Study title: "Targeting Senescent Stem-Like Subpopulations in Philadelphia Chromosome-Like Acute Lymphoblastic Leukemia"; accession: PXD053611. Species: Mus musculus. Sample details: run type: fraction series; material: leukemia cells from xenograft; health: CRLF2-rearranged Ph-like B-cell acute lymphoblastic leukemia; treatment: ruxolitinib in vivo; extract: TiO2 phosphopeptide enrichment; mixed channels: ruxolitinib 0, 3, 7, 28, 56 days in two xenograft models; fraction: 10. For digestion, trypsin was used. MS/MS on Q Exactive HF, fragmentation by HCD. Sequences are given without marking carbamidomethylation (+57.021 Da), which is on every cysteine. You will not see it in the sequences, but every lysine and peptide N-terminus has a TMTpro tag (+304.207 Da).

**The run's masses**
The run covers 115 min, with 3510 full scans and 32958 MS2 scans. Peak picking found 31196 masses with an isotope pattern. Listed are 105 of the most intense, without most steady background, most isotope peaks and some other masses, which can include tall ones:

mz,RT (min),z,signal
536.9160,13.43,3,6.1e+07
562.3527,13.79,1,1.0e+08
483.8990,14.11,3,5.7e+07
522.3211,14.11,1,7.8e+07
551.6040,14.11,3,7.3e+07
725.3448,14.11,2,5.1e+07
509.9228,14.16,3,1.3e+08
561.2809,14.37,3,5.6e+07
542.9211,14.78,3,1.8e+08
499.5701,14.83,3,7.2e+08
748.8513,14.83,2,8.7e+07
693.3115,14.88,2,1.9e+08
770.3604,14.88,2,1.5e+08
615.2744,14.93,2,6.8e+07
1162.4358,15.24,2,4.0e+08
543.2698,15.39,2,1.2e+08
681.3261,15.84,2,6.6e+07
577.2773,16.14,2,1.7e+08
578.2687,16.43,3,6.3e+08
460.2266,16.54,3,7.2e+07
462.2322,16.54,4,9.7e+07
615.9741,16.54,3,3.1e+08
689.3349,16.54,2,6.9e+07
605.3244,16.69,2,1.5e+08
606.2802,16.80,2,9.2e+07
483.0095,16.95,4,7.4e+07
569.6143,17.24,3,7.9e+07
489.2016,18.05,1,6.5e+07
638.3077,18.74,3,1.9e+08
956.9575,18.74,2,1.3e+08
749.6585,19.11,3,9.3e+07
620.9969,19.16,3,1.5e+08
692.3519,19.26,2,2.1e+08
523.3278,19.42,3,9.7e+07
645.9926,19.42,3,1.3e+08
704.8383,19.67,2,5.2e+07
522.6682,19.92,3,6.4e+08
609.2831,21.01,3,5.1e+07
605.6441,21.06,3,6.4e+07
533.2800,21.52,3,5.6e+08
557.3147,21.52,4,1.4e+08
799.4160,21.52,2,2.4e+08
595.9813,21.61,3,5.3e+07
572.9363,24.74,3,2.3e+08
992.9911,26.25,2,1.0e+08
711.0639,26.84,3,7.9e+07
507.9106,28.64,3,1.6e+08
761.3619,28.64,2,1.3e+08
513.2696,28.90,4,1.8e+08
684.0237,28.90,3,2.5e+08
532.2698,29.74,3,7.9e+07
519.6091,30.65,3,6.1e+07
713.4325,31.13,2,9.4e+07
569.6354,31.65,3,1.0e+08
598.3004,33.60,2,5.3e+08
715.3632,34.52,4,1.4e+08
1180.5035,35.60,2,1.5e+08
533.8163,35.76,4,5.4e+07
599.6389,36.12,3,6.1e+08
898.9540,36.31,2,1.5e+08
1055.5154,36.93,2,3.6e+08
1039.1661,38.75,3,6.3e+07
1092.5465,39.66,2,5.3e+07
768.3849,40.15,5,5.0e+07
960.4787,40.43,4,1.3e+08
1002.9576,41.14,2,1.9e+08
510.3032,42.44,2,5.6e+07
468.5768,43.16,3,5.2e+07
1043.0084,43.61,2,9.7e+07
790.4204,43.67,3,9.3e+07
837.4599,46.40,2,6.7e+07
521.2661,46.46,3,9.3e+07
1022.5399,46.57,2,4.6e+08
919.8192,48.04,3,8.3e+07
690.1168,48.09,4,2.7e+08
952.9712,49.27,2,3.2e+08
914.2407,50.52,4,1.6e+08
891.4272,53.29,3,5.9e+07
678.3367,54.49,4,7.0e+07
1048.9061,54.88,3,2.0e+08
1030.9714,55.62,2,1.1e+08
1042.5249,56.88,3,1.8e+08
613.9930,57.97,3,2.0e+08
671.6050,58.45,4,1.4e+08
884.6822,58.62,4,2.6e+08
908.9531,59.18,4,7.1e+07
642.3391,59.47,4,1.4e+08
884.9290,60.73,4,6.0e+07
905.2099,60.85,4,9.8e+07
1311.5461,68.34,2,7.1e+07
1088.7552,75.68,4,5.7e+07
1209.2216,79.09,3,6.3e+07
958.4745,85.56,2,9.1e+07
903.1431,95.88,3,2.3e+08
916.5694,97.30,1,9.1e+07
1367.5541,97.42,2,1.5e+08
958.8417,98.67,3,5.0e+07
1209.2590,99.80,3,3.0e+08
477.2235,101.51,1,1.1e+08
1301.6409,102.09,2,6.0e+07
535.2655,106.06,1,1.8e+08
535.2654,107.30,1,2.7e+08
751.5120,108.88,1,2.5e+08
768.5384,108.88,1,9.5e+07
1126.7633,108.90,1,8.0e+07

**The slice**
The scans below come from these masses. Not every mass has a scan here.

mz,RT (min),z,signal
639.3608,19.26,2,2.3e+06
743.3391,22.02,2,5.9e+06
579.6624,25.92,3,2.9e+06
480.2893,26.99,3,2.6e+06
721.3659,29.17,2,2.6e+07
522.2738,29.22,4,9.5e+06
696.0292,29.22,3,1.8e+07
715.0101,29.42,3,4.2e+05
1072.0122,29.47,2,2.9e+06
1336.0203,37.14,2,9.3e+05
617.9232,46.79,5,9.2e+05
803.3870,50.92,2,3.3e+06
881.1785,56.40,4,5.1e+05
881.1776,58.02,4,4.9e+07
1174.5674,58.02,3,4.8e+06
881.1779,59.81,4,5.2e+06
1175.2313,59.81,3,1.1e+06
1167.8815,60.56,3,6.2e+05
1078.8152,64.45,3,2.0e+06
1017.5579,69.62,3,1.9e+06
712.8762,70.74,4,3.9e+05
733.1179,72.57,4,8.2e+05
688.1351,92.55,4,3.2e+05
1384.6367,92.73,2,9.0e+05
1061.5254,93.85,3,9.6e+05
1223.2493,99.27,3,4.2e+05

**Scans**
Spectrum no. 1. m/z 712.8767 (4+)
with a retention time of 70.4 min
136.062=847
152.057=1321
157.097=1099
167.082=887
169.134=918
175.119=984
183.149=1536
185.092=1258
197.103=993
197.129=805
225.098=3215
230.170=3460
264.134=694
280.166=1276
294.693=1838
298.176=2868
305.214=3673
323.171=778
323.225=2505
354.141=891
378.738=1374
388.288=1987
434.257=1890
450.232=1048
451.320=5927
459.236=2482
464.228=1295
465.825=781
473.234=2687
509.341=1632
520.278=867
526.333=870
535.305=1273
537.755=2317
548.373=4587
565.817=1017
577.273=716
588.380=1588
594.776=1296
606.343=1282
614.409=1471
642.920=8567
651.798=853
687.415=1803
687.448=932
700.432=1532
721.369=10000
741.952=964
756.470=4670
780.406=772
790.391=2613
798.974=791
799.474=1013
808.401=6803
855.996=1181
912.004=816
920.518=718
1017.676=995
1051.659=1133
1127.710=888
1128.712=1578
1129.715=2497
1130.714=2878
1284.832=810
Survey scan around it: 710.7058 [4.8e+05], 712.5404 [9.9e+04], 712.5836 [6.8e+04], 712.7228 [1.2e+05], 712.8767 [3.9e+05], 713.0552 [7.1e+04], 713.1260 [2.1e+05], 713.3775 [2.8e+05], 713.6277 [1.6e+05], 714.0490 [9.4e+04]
Fragment assignments: 280.166: int(PIS-H2O); 298.176: int(PIS); 305.214: cleaved tag; 354.141: int(SHE); 434.257: b(1); 451.320: y(1); 465.825: y(5)²⁺; 509.341: y(6)²⁺; 535.305: b(2); 548.373: y(2); 614.409: y(8)²⁺; 642.920: y(9)²⁺; 687.448: y(3)-NH3; 700.432: y(10)²⁺; 1017.676: y(6); 1284.832: y(9)
Plausible peptides:
1. ETSDSHENNMDGPISLIRPK | 90%

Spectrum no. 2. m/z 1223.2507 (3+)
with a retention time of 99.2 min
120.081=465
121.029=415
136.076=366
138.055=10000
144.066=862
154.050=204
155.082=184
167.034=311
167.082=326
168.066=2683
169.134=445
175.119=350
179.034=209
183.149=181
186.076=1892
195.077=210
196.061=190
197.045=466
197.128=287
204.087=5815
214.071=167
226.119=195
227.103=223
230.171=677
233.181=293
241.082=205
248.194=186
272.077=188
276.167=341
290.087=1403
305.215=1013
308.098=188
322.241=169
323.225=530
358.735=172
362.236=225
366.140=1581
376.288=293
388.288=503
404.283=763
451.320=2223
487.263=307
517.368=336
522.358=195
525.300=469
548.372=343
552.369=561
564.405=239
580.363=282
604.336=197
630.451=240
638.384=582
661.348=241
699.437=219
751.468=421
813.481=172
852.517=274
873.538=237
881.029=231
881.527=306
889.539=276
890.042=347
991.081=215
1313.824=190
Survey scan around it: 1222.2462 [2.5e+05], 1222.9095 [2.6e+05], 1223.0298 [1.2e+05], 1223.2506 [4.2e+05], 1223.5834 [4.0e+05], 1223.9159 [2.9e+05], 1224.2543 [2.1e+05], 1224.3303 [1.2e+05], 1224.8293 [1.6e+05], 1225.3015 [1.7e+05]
Fragment assignments: 120.081: imm F; 136.076: imm Y; 138.055: oxonium HexNAc fragment; 144.066: oxonium HexNAc fragment; 168.066: oxonium HexNAc-2H2O; 186.076: oxonium HexNAc-H2O; 204.087: oxonium HexNAc; 290.087: oxonium NeuGc-H2O; 305.215: cleaved tag; 308.098: oxonium NeuGc; 362.236: b(1); 366.140: oxonium HexHexNAc; 451.320: y(1); 525.300: b(2); 552.369: y(2); 638.384: b(3); 699.437: y(3); 751.468: b(4); 813.481: y(4); 852.517: b(5); 889.539: Y0²⁺; 890.042: Y0²⁺+i; 991.081: Y1²⁺
Plausible peptides:
1. GYLLTLN(+1888.65)FTK as its M+1 isotope | 90%

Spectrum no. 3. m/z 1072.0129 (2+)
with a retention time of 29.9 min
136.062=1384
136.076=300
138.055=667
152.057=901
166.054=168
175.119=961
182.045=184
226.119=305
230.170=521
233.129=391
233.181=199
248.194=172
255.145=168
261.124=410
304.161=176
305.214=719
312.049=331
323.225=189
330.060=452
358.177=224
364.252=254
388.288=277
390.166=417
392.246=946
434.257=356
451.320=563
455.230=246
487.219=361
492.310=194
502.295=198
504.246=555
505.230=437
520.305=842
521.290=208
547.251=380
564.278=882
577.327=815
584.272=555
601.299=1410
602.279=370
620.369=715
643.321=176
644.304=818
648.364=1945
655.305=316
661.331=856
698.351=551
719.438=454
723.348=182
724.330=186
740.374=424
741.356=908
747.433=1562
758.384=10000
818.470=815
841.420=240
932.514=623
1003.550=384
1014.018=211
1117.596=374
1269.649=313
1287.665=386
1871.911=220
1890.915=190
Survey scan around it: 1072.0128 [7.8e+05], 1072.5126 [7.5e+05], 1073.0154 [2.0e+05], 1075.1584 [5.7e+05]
Fragment assignments: 136.076: imm Y; 175.119: y(1); 233.129: int(PY-CO); 261.124: int(PY); 304.161: y(2); 305.214: cleaved tag; 358.177: int(PPY); 364.252: a(1); 390.166: int(PYE); 392.246: b(1); 455.230: int(PPPY); 487.219: int(PPYE); 492.310: a(2); 502.295: b(2)-H2O; 520.305: b(2); 547.251: y(4)-NH3; 564.278: y(4); 577.327: b(3); 584.272: int(PPPYE); 620.369: a(4); 643.321: y(5)-H2O; 644.304: y(5)-NH3; 648.364: b(4); 661.331: y(5); 719.438: a(5); 740.374: y(6)-H2O; 741.356: y(6)-NH3; 747.433: b(5); 758.384: y(6); 818.470: b(6); 841.420: y(7)-H3PO4; 932.514: b(7); 1003.550: b(8); 1117.596: b(9); 1287.665: b(11)-H3PO4
Plausible peptides:
1. SQGAVANANST(+79.97)PPPYER | 95%

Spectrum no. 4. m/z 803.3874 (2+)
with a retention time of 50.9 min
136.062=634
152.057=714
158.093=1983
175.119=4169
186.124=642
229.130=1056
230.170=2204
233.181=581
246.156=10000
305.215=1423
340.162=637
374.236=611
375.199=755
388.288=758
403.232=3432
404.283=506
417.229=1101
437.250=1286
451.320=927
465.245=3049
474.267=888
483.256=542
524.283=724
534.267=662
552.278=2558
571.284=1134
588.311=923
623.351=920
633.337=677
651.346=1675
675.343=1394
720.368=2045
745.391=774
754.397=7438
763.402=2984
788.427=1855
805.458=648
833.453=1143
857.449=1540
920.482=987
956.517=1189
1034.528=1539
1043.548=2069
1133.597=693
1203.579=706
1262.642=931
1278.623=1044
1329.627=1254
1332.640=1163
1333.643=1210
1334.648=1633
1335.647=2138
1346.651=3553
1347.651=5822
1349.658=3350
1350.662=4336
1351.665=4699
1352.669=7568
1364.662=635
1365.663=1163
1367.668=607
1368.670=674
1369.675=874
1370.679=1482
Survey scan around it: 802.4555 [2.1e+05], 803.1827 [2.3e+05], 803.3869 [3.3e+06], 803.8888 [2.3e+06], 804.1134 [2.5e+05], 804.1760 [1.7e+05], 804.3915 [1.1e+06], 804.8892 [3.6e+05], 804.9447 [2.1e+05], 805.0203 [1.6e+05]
Fragment assignments: 158.093: y(1)-NH3; 175.119: y(1); 229.130: y(2)-NH3; 246.156: y(2); 305.215: cleaved tag; 375.199: y(3); 437.250: a(1); 465.245: b(1); 474.267: y(4); 524.283: a(2); 534.267: b(2)-H2O; 552.278: b(2); 571.284: y(5)-NH3; 588.311: y(5); 623.351: a(3); 633.337: b(3)-H2O; 651.346: b(3); 675.343: y(6); 720.368: b(4)-H3PO4; 754.397: parent-H3PO4²⁺; 788.427: y(7); 833.453: b(5)-H3PO4; 857.449: y(8)-H3PO4; 920.482: b(6)-H3PO4; 956.517: y(9)-H3PO4; 1034.528: b(7)-H3PO4; 1043.548: y(10)-H3PO4; 1133.597: b(8)-H3PO4; 1262.642: b(9)-H3PO4
Plausible peptides:
1. CSVS(+79.97)LSNVEAR | 99%

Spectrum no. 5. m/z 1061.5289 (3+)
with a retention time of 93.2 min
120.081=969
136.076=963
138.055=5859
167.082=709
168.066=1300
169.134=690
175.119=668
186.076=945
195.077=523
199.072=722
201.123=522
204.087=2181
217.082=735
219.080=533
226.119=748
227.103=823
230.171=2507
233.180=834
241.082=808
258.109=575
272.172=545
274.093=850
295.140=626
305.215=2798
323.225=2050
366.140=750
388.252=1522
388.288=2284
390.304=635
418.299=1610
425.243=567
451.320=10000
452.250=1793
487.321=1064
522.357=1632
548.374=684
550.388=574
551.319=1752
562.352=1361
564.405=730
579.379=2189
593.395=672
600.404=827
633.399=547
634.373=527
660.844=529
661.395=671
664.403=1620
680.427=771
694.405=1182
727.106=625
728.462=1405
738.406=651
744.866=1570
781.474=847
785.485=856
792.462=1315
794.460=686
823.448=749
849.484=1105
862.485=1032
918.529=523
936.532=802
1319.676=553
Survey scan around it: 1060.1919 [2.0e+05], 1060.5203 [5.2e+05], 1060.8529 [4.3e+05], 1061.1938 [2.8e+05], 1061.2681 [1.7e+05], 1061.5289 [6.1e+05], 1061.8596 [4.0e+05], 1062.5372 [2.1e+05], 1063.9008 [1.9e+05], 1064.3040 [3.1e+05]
Fragment assignments: 120.081: imm F; 258.109: int(ADA); 305.215: cleaved tag; 390.304: a(1); 418.299: b(1); 451.320: y(1); 487.321: b(2)-H2O; 522.357: y(2); 593.395: y(3); 634.373: b(3); 680.427: y(4); 781.474: y(5); 862.485: b(5); 1319.676: b(9)
Plausible peptides:
1. LSELDDRADALQAGAS(+79.97)QFETSAAK | 85%

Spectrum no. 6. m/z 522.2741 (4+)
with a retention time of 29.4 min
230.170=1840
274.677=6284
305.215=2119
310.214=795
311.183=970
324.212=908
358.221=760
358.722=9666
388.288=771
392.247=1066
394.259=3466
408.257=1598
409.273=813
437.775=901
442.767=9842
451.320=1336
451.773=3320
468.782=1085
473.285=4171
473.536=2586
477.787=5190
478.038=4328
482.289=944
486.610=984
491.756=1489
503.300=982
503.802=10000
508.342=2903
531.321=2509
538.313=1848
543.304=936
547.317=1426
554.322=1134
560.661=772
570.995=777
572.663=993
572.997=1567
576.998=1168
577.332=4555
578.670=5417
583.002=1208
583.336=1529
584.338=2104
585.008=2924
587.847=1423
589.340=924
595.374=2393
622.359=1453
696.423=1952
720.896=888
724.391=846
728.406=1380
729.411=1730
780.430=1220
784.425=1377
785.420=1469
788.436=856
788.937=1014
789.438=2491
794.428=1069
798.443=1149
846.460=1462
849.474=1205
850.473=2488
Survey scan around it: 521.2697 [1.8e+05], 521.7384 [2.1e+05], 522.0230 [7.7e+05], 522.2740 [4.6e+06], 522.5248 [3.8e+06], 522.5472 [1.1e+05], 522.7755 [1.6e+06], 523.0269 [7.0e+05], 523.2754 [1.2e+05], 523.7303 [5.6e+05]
Fragment assignments: 274.677: b(2)²⁺; 305.215: cleaved tag; 311.183: int(PGR); 324.212: b(3)²⁺; 358.722: b(4)-H3PO4²⁺; 392.247: b(1); 408.257: b(5)-H3PO4²⁺; 451.320: y(1); 491.756: b(6)-H3PO4²⁺; 503.802: y(7)²⁺; 508.342: y(2); 531.321: b(2)-NH3; 538.313: y(8)-H3PO4²⁺; 587.847: y(9)-H3PO4²⁺; 595.374: y(3); 696.423: y(4)
Plausible peptides:
1. SRVS(+79.97)VS(+79.97)PGRTSGK | 99%

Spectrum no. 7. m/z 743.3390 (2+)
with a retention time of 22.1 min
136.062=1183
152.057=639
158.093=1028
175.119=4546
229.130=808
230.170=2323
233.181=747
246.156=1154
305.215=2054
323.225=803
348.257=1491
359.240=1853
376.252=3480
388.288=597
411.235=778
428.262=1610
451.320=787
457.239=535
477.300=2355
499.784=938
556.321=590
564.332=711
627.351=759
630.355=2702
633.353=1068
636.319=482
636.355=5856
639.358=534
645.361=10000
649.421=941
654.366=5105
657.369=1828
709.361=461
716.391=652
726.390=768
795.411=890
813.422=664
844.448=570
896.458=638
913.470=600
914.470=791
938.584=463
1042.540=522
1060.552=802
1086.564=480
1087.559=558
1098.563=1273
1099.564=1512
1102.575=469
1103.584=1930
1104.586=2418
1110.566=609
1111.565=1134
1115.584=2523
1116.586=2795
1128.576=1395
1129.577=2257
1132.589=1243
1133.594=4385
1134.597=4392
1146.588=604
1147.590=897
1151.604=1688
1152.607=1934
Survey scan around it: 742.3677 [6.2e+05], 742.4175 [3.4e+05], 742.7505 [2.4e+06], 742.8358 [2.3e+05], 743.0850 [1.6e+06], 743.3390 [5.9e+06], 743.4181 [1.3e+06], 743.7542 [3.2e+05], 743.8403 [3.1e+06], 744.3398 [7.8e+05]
Fragment assignments: 158.093: y(1)-NH3; 175.119: y(1); 229.130: y(2)-NH3; 246.156: y(2); 305.215: cleaved tag; 348.257: a(1); 359.240: y(3); 376.252: b(1); 428.262: y(4)-H3PO4; 477.300: b(2); 556.321: y(5)-H3PO4; 564.332: b(3); 633.353: b(4)-H3PO4; 657.369: y(6)-H3PO4
Plausible peptides:
1. ATSS(+79.97)TQS(+79.97)LAR | 95%

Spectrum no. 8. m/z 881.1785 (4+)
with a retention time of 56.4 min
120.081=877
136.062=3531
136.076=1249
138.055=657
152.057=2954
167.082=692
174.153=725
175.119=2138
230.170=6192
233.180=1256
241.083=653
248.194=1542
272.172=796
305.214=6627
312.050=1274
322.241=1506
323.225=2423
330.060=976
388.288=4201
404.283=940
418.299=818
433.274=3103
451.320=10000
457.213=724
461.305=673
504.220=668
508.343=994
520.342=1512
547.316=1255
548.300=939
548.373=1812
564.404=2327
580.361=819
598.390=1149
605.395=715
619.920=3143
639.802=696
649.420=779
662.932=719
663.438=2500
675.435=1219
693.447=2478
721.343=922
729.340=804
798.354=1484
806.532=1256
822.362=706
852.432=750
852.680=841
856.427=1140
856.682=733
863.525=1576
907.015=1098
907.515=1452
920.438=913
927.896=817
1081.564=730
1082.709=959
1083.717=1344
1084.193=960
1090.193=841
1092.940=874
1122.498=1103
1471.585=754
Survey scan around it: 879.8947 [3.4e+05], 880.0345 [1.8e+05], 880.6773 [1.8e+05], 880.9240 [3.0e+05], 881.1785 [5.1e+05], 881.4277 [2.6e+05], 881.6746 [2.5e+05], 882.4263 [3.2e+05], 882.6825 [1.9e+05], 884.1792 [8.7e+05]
Fragment assignments: 136.076: imm Y; 305.214: cleaved tag; 433.274: b(1); 451.320: y(1); 547.316: b(2); 564.404: y(2); 619.920: y(5)²⁺; 639.802: b(9)²⁺; 663.438: y(6)²⁺; 675.435: y(3)-H2O; 693.447: y(3); 806.532: y(4); 856.682: parent-H3PO4⁴⁺; 920.438: b(6); 927.896: b(14)-H3PO4²⁺; 1122.498: b(8)
Plausible peptides:
1. QNGSNDSDRYS(+79.97)DNDEDSKIELK | 75%
2. QNGSNDSDRYSDNDEDS(+79.97)KIELK | 10%
3. QNGSNDSDRY(+79.97)SDNDEDSKIELK | 10%
Positional isomers that this scan does not fully resolve.

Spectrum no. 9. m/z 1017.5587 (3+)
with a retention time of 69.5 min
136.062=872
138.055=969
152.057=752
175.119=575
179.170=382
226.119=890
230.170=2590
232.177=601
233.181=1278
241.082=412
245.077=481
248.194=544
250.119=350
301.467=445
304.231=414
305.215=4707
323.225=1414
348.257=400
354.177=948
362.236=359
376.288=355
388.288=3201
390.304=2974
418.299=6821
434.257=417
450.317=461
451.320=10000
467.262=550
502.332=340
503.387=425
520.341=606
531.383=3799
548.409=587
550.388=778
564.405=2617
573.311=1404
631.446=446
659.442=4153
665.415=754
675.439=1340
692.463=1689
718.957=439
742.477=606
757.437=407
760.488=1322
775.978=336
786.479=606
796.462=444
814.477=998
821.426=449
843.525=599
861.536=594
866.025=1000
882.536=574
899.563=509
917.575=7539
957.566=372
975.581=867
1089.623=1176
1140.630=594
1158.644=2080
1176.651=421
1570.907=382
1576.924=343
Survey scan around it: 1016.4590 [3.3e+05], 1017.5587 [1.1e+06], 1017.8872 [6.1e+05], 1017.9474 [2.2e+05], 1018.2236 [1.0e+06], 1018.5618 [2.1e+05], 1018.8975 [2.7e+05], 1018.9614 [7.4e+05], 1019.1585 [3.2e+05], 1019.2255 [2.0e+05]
Fragment assignments: 226.119: int(PQ); 305.215: cleaved tag; 354.177: int(PQQ); 390.304: a(1); 418.299: b(1); 451.320: y(1); 467.262: int(PQQI); 502.332: int(SK-H2O); 503.387: a(2); 520.341: int(SK); 531.383: b(2); 564.405: y(2); 631.446: a(3); 659.442: b(3); 675.439: y(6)²⁺; 692.463: y(3); 718.957: y(7)²⁺; 742.477: b(4)-H2O; 760.488: b(4); 775.978: y(8)²⁺; 786.479: int(KPQQ); 843.525: b(5)-H2O; 861.536: b(5); 917.575: y(5); 957.566: b(6)-H2O; 975.581: b(6); 1089.623: b(7); 1158.644: b(8)-H3PO4
Plausible peptides:
1. LLQTTNNS(+79.97)PM(+15.99)NSKPQQIK | 85%
2. LLQTTNNSPM(+15.99)NS(+79.97)KPQQIK | 10%
Positional isomers that this scan does not fully resolve.

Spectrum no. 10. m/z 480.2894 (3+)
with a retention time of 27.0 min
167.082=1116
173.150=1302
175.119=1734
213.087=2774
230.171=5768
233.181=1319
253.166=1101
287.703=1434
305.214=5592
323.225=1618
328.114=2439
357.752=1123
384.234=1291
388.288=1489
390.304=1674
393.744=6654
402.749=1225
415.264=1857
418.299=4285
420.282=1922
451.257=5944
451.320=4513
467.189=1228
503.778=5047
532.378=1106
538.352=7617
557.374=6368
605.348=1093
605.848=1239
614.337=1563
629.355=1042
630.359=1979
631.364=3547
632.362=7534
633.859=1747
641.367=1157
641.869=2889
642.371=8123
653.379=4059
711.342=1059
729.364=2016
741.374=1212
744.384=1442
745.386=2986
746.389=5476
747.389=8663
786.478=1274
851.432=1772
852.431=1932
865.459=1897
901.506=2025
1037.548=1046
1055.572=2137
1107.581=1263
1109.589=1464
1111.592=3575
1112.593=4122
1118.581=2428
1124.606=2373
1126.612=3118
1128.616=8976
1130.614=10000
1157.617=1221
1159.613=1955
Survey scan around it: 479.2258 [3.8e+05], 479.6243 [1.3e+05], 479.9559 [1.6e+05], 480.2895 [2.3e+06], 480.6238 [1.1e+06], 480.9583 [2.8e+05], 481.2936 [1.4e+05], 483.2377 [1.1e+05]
Fragment assignments: 287.703: b(2)²⁺; 305.214: cleaved tag; 328.114: int(PDD); 390.304: a(1); 393.744: b(4)²⁺; 418.299: b(1); 451.257: b(5)²⁺; 451.320: y(1); 538.352: y(2); 557.374: b(2)-NH3; 653.379: y(3); 786.478: b(4); 865.459: y(5); 901.506: b(5)
Plausible peptides:
1. LRPDDSK | 98%

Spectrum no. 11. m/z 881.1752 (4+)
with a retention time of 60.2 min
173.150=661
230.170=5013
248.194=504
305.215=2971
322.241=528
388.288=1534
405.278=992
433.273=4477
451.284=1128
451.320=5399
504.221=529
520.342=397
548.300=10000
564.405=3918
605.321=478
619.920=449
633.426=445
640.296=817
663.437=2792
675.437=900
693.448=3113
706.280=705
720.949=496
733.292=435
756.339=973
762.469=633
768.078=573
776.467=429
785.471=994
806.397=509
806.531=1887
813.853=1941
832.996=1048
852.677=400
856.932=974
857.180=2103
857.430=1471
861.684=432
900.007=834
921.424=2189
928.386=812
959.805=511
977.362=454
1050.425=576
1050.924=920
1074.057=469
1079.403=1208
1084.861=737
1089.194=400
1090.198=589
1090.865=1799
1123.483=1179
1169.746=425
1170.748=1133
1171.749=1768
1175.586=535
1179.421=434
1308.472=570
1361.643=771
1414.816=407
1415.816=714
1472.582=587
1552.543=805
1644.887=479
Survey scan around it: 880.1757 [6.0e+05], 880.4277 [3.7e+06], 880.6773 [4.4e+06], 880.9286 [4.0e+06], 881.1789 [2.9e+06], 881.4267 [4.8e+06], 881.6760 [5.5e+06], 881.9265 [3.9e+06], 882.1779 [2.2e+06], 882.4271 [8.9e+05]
Fragment assignments: 305.215: cleaved tag; 405.278: a(1); 433.273: b(1); 451.320: y(1); 564.405: y(2); 619.920: y(5)²⁺; 633.426: int(SKI); 663.437: y(6)²⁺; 675.437: y(3)-H2O; 693.448: y(3); 720.949: y(7)²⁺; 762.469: int(SKIE); 776.467: y(8)-H2O²⁺; 785.471: y(8)²⁺; 806.531: y(4); 900.007: y(10)²⁺
Plausible peptides:
1. QNGSNDSDRY(+79.97)SDNDEDSKIELK | 40%
2. QNGS(+79.97)NDSDRYSDNDEDSKIELK | 25%
3. QNGSNDS(+79.97)DRYSDNDEDSKIELK | 15%
4. QNGSNDSDRYS(+79.97)DNDEDSKIELK | 10%
Positional isomers that this scan does not fully resolve.

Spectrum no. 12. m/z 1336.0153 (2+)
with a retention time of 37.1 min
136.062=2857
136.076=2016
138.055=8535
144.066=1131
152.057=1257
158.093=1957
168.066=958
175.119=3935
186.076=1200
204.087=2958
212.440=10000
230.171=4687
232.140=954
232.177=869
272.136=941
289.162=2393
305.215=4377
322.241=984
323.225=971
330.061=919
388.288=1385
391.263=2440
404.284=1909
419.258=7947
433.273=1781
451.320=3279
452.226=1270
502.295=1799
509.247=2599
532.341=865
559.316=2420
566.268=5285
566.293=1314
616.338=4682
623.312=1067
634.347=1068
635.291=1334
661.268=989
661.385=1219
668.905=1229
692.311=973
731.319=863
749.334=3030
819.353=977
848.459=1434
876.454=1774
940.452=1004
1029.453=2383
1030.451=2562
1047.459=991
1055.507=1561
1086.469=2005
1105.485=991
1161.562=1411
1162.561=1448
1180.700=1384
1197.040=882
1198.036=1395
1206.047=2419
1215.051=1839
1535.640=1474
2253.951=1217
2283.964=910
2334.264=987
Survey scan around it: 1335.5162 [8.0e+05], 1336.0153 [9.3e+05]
Fragment assignments: 136.076: imm Y; 158.093: y(1)-NH3; 175.119: y(1); 232.140: y(2); 272.136: y(3)-NH3; 289.162: y(3); 305.215: cleaved tag; 391.263: a(1); 419.258: b(1); 452.226: y(4); 502.295: b(2)-CH4SO; 509.247: y(5); 559.316: b(3)-CH4SO; 566.268: y(6); 566.293: b(2); 616.338: b(4)-CH4SO; 623.312: b(3); 635.291: y(7)-H3PO4; 692.311: y(8)-H3PO4; 749.334: y(9)-H3PO4; 876.454: b(6)-CH4SO; 940.452: b(6); 1047.459: y(13)-H3PO4; 1161.562: b(10)-CH4SO; 1162.561: b(10)-CH4SO+i
Plausible peptides:
1. NM(+15.99)GGPYGGGNY(+79.97)GPGGSGGS(+79.97)GGYGGR as its M+1 isotope | 60%
2. NM(+15.99)GGPYGGGNYGPGGS(+79.97)GGS(+79.97)GGYGGR as its M+1 isotope | 15%
3. NM(+15.99)GGPY(+79.97)GGGNYGPGGSGGS(+79.97)GGYGGR as its M+1 isotope | 15%
Positional isomers that this scan does not fully resolve.

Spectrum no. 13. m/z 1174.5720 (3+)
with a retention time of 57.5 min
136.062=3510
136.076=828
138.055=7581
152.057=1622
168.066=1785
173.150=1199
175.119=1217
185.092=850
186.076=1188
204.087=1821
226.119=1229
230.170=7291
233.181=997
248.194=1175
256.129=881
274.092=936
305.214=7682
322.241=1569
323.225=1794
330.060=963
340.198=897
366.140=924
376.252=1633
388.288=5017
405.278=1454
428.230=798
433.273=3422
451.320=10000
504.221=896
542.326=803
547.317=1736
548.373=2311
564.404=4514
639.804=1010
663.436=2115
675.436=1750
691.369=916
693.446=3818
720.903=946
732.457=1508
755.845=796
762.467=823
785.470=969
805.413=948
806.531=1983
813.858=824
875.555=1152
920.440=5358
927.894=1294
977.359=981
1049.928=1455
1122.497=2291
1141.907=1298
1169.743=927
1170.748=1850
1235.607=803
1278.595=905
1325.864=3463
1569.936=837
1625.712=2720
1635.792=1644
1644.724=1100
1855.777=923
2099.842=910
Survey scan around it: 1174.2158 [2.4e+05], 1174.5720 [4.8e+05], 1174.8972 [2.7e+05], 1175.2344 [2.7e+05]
Fragment assignments: 136.076: imm Y; 305.214: cleaved tag; 405.278: a(1); 433.273: b(1); 451.320: y(1); 547.317: b(2); 564.404: y(2); 639.804: b(9)²⁺; 663.436: y(6)²⁺; 675.436: y(3)-H2O; 691.369: b(4); 693.446: y(3); 755.845: b(11)-H3PO4²⁺; 762.467: int(SKIE); 785.470: y(8)²⁺; 805.413: b(5); 806.531: y(4); 920.440: b(6); 927.894: b(14)-H3PO4²⁺; 1049.928: b(16)-H3PO4²⁺; 1122.497: b(8); 1141.907: parent-H3PO4³⁺; 1278.595: b(9); 1325.864: y(6); 1569.936: y(8); 1625.712: b(12)-H3PO4
Plausible peptides:
1. QNGSNDSDRYS(+79.97)DNDEDSKIELK | 99%

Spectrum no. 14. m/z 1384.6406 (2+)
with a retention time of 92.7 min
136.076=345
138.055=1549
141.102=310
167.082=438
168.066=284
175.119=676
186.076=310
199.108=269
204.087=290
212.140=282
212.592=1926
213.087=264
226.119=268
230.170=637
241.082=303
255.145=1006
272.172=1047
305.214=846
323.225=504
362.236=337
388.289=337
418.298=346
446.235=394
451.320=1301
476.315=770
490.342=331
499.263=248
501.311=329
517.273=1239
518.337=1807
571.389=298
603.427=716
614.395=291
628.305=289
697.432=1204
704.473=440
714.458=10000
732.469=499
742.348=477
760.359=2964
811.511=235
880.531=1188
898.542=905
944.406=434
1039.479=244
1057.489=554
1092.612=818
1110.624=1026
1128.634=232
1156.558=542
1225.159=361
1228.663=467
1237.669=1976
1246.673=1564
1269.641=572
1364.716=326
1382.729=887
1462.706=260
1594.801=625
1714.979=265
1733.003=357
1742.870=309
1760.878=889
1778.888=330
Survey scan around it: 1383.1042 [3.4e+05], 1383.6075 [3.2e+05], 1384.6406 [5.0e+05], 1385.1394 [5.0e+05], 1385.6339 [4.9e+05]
Fragment assignments: 175.119: y(1); 213.087: int(PD); 255.145: y(2)-NH3; 272.172: y(2); 305.214: cleaved tag; 362.236: b(1); 446.235: y(4); 490.342: a(2); 499.263: y(5)-H2O; 501.311: b(2)-NH3; 517.273: y(5); 518.337: b(2); 603.427: a(3); 614.395: b(3)-NH3; 628.305: y(6)-H2O; 714.458: b(4)-H3PO4; 742.348: y(7)-H2O; 760.359: y(7); 811.511: b(5)-H3PO4; 944.406: y(9)-H3PO4; 1057.489: y(10)-H3PO4; 1156.558: y(11)-H3PO4; 1269.641: y(12)-H3PO4; 1382.729: y(13)-H3PO4; 1462.706: y(13)-H2O; 1594.801: y(15)-H3PO4
Plausible peptides:
1. GRLT(+79.97)PS(+79.97)PDIIVLS(+79.97)DNEASSPR | 40%

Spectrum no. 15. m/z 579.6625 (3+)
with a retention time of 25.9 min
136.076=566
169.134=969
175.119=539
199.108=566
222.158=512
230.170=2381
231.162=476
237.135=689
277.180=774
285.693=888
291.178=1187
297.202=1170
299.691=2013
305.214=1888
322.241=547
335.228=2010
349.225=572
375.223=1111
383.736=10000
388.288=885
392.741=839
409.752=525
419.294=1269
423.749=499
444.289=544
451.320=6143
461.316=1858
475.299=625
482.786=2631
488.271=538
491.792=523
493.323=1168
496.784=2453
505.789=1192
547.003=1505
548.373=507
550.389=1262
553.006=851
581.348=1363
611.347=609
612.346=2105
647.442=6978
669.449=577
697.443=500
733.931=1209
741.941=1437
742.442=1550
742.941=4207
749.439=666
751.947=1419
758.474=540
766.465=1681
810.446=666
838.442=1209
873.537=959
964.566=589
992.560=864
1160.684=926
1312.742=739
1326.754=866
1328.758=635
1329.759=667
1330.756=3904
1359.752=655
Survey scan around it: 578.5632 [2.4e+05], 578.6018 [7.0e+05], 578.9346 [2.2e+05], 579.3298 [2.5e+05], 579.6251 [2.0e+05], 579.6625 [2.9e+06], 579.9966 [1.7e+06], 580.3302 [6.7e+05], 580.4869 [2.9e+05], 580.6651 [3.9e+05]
Fragment assignments: 231.162: b(1)²⁺; 237.135: int(HV); 291.178: b(2)-NH3²⁺; 299.691: b(2)²⁺; 305.214: cleaved tag; 349.225: b(3)²⁺; 383.736: b(4)-H3PO4²⁺; 451.320: y(1); 461.316: b(1); 496.784: b(6)-H3PO4²⁺; 547.003: parent-H3PO4³⁺; 550.389: y(2); 581.348: b(2)-NH3; 647.442: y(3); 669.449: a(3); 697.443: b(3); 758.474: y(4)-H2O; 766.465: b(4)-H3PO4; 873.537: y(5); 992.560: b(6)-H3PO4
Plausible peptides:
1. RHVS(+79.97)PEPVK | 99%

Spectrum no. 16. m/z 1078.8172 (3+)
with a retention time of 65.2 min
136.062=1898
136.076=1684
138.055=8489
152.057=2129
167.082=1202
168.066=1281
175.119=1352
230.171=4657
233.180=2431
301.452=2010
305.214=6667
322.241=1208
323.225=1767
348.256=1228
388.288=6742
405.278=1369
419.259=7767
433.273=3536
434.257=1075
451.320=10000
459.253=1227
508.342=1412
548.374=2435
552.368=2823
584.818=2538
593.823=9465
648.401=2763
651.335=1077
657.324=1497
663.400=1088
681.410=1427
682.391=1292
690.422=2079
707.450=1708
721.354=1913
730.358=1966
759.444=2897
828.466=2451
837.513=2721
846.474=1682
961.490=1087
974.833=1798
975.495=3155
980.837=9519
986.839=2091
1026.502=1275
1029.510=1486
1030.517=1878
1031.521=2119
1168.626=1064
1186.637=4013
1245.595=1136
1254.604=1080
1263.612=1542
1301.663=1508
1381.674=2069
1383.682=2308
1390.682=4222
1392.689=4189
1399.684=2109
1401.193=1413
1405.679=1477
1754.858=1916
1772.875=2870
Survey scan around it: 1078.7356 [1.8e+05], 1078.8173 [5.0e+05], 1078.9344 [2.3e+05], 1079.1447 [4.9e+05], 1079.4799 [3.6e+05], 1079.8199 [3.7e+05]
Fragment assignments: 305.214: cleaved tag; 405.278: a(1); 419.259: y(4)²⁺; 433.273: b(1); 451.320: y(1); 552.368: y(2); 584.818: y(7)-H2O²⁺; 593.823: y(7)²⁺; 651.335: y(8)²⁺; 663.400: y(3)-H2O; 681.410: y(3); 690.422: b(3); 759.444: b(4)-H3PO4; 837.513: y(4); 846.474: b(5)-H3PO4; 1168.626: y(7)-H2O; 1186.637: y(7); 1301.663: y(8)
Plausible peptides:
1. QTRS(+79.97)SGS(+79.97)ET(+79.97)EQVVDFSDRETK | 35%
2. QTRSS(+79.97)GS(+79.97)ET(+79.97)EQVVDFSDRETK | 25%
3. QTRS(+79.97)S(+79.97)GS(+79.97)ETEQVVDFSDRETK | 15%
4. QTRS(+79.97)S(+79.97)GSET(+79.97)EQVVDFSDRETK | 5%
Positional isomers that this scan does not fully resolve.

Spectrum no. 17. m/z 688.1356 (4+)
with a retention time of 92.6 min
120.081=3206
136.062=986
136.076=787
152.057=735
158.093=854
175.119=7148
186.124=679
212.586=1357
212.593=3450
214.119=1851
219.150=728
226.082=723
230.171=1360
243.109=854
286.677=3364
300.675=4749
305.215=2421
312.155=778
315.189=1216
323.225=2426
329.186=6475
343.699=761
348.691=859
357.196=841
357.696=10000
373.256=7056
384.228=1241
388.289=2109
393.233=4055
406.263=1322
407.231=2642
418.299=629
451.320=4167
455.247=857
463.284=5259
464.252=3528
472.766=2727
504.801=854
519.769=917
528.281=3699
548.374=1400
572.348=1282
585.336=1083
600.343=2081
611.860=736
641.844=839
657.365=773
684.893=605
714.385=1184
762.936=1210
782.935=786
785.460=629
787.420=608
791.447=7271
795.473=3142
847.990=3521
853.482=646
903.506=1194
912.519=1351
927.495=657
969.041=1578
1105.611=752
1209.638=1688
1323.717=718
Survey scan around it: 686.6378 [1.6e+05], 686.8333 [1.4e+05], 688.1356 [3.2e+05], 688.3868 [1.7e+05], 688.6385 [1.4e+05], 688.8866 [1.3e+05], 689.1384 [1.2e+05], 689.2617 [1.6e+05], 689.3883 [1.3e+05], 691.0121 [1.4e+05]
Fragment assignments: 120.081: imm F; 158.093: y(1)-NH3; 175.119: y(1); 186.124: int(VN-CO); 214.119: int(VN); 243.109: int(NQ); 300.675: b(3)²⁺; 305.215: cleaved tag; 312.155: int(PDV); 329.186: b(4)²⁺; 348.691: b(5)-H2O²⁺; 357.696: b(5)²⁺; 373.256: y(3); 406.263: b(1); 407.231: b(6)²⁺; 455.247: b(7)-H2O²⁺; 463.284: b(2); 464.252: b(7)²⁺; 504.801: y(9)²⁺; 519.769: b(8)-NH3²⁺; 528.281: b(8)²⁺; 572.348: a(3); 585.336: y(5); 600.343: b(3); 641.844: b(11)²⁺; 657.365: b(4); 684.893: y(12)²⁺; 714.385: b(5); 762.936: y(14)²⁺; 782.935: y(15)-NH3²⁺; 791.447: y(15)²⁺; 795.473: y(7); 847.990: y(16)²⁺; 903.506: y(17)-NH3²⁺; 927.495: b(7); 969.041: y(18)²⁺; 1105.611: y(10)-NH3
Plausible peptides:
1. TGHGGVNQLGGVFVNGRPLPDVVR | 99%

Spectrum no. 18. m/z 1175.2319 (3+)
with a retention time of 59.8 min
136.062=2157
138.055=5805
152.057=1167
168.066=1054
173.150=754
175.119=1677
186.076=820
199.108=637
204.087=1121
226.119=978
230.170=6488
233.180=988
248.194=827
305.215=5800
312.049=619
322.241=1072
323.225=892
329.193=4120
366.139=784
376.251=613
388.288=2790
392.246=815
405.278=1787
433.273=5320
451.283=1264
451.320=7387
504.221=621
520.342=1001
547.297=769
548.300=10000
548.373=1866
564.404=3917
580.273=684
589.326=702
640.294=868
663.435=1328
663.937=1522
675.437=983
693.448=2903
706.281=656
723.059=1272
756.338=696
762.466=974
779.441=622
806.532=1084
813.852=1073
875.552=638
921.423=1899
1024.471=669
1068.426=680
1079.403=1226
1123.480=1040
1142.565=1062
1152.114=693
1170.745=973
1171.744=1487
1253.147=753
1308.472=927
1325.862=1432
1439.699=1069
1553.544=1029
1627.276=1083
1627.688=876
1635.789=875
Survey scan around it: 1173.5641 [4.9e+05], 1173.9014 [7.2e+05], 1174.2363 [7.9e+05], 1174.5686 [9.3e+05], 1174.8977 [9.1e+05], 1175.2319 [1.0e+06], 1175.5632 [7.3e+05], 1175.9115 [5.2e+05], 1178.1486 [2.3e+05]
Fragment assignments: 305.215: cleaved tag; 405.278: a(1); 433.273: b(1); 451.320: y(1); 548.300: b(2); 564.404: y(2); 663.435: y(6)²⁺; 663.937: y(6)²⁺+i; 675.437: y(3)-H2O; 693.448: y(3); 756.338: b(11)-H3PO4²⁺; 762.466: int(SKIE); 806.532: y(4); 813.852: b(12)-H3PO4²⁺; 921.423: b(6); 1152.114: y(14)-NH3²⁺; 1325.862: y(6)
Plausible peptides:
1. QN(+0.98)GSNDS(+79.97)DRYSDNDEDSKIELK as its M+1 isotope | 90%

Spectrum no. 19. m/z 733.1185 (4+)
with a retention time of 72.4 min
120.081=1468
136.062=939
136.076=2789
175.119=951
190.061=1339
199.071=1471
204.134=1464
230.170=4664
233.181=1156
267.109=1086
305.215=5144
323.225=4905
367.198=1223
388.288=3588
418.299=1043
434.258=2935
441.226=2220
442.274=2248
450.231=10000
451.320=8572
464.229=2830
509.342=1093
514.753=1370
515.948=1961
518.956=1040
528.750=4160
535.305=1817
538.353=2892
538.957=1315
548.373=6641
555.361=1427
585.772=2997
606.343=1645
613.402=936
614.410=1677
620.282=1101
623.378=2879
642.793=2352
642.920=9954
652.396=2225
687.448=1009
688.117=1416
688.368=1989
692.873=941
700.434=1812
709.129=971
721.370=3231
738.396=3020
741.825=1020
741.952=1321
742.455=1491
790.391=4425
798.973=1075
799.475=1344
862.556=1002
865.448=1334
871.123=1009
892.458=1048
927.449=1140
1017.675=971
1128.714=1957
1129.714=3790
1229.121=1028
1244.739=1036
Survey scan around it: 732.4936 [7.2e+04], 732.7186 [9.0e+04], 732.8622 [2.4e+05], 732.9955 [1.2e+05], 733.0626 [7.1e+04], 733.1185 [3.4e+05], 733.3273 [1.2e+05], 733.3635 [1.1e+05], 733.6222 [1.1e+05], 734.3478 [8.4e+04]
Fragment assignments: 305.215: cleaved tag; 434.258: b(1); 451.320: y(1); 509.342: y(6)²⁺; 535.305: b(2); 548.373: y(2); 614.410: y(8)²⁺; 642.920: y(9)²⁺; 687.448: y(3)-NH3; 700.434: y(10)²⁺; 1017.675: y(6)
Plausible peptides:
1. ETS(+79.97)DSHENNMDGPISLIRPK as its M+1 isotope | 45%
2. ETSDS(+79.97)HENNMDGPISLIRPK as its M+1 isotope | 40%
Positional isomers that this scan does not fully resolve.

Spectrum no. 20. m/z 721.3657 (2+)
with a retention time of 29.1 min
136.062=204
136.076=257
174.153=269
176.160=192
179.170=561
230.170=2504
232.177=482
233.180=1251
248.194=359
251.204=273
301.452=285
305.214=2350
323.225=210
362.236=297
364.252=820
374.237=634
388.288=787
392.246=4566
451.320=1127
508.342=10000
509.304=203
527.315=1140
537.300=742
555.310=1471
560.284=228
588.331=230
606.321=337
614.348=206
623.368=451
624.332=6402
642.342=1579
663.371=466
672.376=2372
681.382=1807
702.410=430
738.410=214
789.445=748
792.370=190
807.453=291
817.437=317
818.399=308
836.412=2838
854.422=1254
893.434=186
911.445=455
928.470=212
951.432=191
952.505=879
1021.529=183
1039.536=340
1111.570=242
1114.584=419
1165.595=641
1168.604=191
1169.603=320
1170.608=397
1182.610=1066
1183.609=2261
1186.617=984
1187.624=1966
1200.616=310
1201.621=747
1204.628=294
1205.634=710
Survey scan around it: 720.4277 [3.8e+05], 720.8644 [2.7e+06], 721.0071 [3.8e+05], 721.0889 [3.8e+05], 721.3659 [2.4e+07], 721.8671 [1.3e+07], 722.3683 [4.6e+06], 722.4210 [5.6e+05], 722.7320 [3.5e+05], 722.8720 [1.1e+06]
Fragment assignments: 136.076: imm Y; 305.214: cleaved tag; 364.252: a(1); 392.246: b(1); 451.320: y(1); 508.342: y(2); 527.315: a(2); 537.300: b(2)-H2O; 555.310: b(2); 623.368: y(3); 624.332: b(3)-H3PO4; 672.376: parent-H3PO4²⁺; 702.410: y(4)-H2O; 789.445: y(5)-H3PO4; 836.412: b(5)-H3PO4; 893.434: b(6)-H3PO4; 952.505: y(6)-H3PO4
Plausible peptides:
1. SYS(+79.97)PDGK | 99%

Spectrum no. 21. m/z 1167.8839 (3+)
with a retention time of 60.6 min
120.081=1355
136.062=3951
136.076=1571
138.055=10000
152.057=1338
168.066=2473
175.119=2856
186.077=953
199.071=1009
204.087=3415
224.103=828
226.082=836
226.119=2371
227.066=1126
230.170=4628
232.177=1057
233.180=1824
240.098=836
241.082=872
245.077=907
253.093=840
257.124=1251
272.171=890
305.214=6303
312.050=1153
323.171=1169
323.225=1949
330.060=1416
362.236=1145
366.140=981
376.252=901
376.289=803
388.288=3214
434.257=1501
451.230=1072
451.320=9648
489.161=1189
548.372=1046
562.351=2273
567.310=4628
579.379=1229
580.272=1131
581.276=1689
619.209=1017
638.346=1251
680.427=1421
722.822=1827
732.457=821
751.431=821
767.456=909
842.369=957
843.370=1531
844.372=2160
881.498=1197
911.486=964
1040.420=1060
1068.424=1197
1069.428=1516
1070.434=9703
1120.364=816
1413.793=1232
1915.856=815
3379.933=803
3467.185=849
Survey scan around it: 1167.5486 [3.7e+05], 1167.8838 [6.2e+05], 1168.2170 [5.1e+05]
Fragment assignments: 120.081: imm F; 305.214: cleaved tag; 451.320: y(1); 562.351: y(2)-NH3; 567.310: b(2); 579.379: y(2); 638.346: b(3); 680.427: y(3); 732.457: int(DALK); 751.431: b(4); 767.456: y(4); 881.498: y(5); 1413.793: b(7)
Plausible peptides:
1. FDALKDDDS(+79.97)GDHDQNEENSTQK as its M+1 isotope | 90%

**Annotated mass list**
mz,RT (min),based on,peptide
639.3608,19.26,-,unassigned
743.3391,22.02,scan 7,ATSS(+79.97)TQS(+79.97)LAR
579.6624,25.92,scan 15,RHVS(+79.97)PEPVK
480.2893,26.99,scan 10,LRPDDSK
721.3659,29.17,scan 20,SYS(+79.97)PDGK
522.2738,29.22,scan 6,SRVS(+79.97)VS(+79.97)PGRTSGK
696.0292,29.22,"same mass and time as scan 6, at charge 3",SRVS(+79.97)VS(+79.97)PGRTSGK
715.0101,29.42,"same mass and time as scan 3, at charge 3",SQGAVANANST(+79.97)PPPYER
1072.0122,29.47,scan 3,SQGAVANANST(+79.97)PPPYER
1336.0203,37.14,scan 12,NM(+15.99)GGPYGGGNY(+79.97)GPGGSGGS(+79.97)GGYGGR as its M+1 isotope (site uncertain)
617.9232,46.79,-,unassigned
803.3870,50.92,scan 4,CSVS(+79.97)LSNVEAR
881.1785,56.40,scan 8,QNGSNDSDRYS(+79.97)DNDEDSKIELK (site uncertain)
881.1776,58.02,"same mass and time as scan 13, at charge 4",QNGSNDSDRYS(+79.97)DNDEDSKIELK
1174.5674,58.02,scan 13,QNGSNDSDRYS(+79.97)DNDEDSKIELK
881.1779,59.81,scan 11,QNGSNDSDRY(+79.97)SDNDEDSKIELK (site uncertain)
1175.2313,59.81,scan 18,QN(+0.98)GSNDS(+79.97)DRYSDNDEDSKIELK as its M+1 isotope
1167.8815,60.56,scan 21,FDALKDDDS(+79.97)GDHDQNEENSTQK as its M+1 isotope
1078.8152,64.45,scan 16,QTRS(+79.97)SGS(+79.97)ET(+79.97)EQVVDFSDRETK (site uncertain)
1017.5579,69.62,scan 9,LLQTTNNS(+79.97)PM(+15.99)NSKPQQIK (site uncertain)
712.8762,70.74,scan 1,ETSDSHENNMDGPISLIRPK
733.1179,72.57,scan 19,ETS(+79.97)DSHENNMDGPISLIRPK as its M+1 isotope (site uncertain)
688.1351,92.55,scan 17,TGHGGVNQLGGVFVNGRPLPDVVR
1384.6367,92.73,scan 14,GRLT(+79.97)PS(+79.97)PDIIVLS(+79.97)DNEASSPR (only a guess)
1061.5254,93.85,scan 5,LSELDDRADALQAGAS(+79.97)QFETSAAK
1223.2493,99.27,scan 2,GYLLTLN(+1888.65)FTK as its M+1 isotope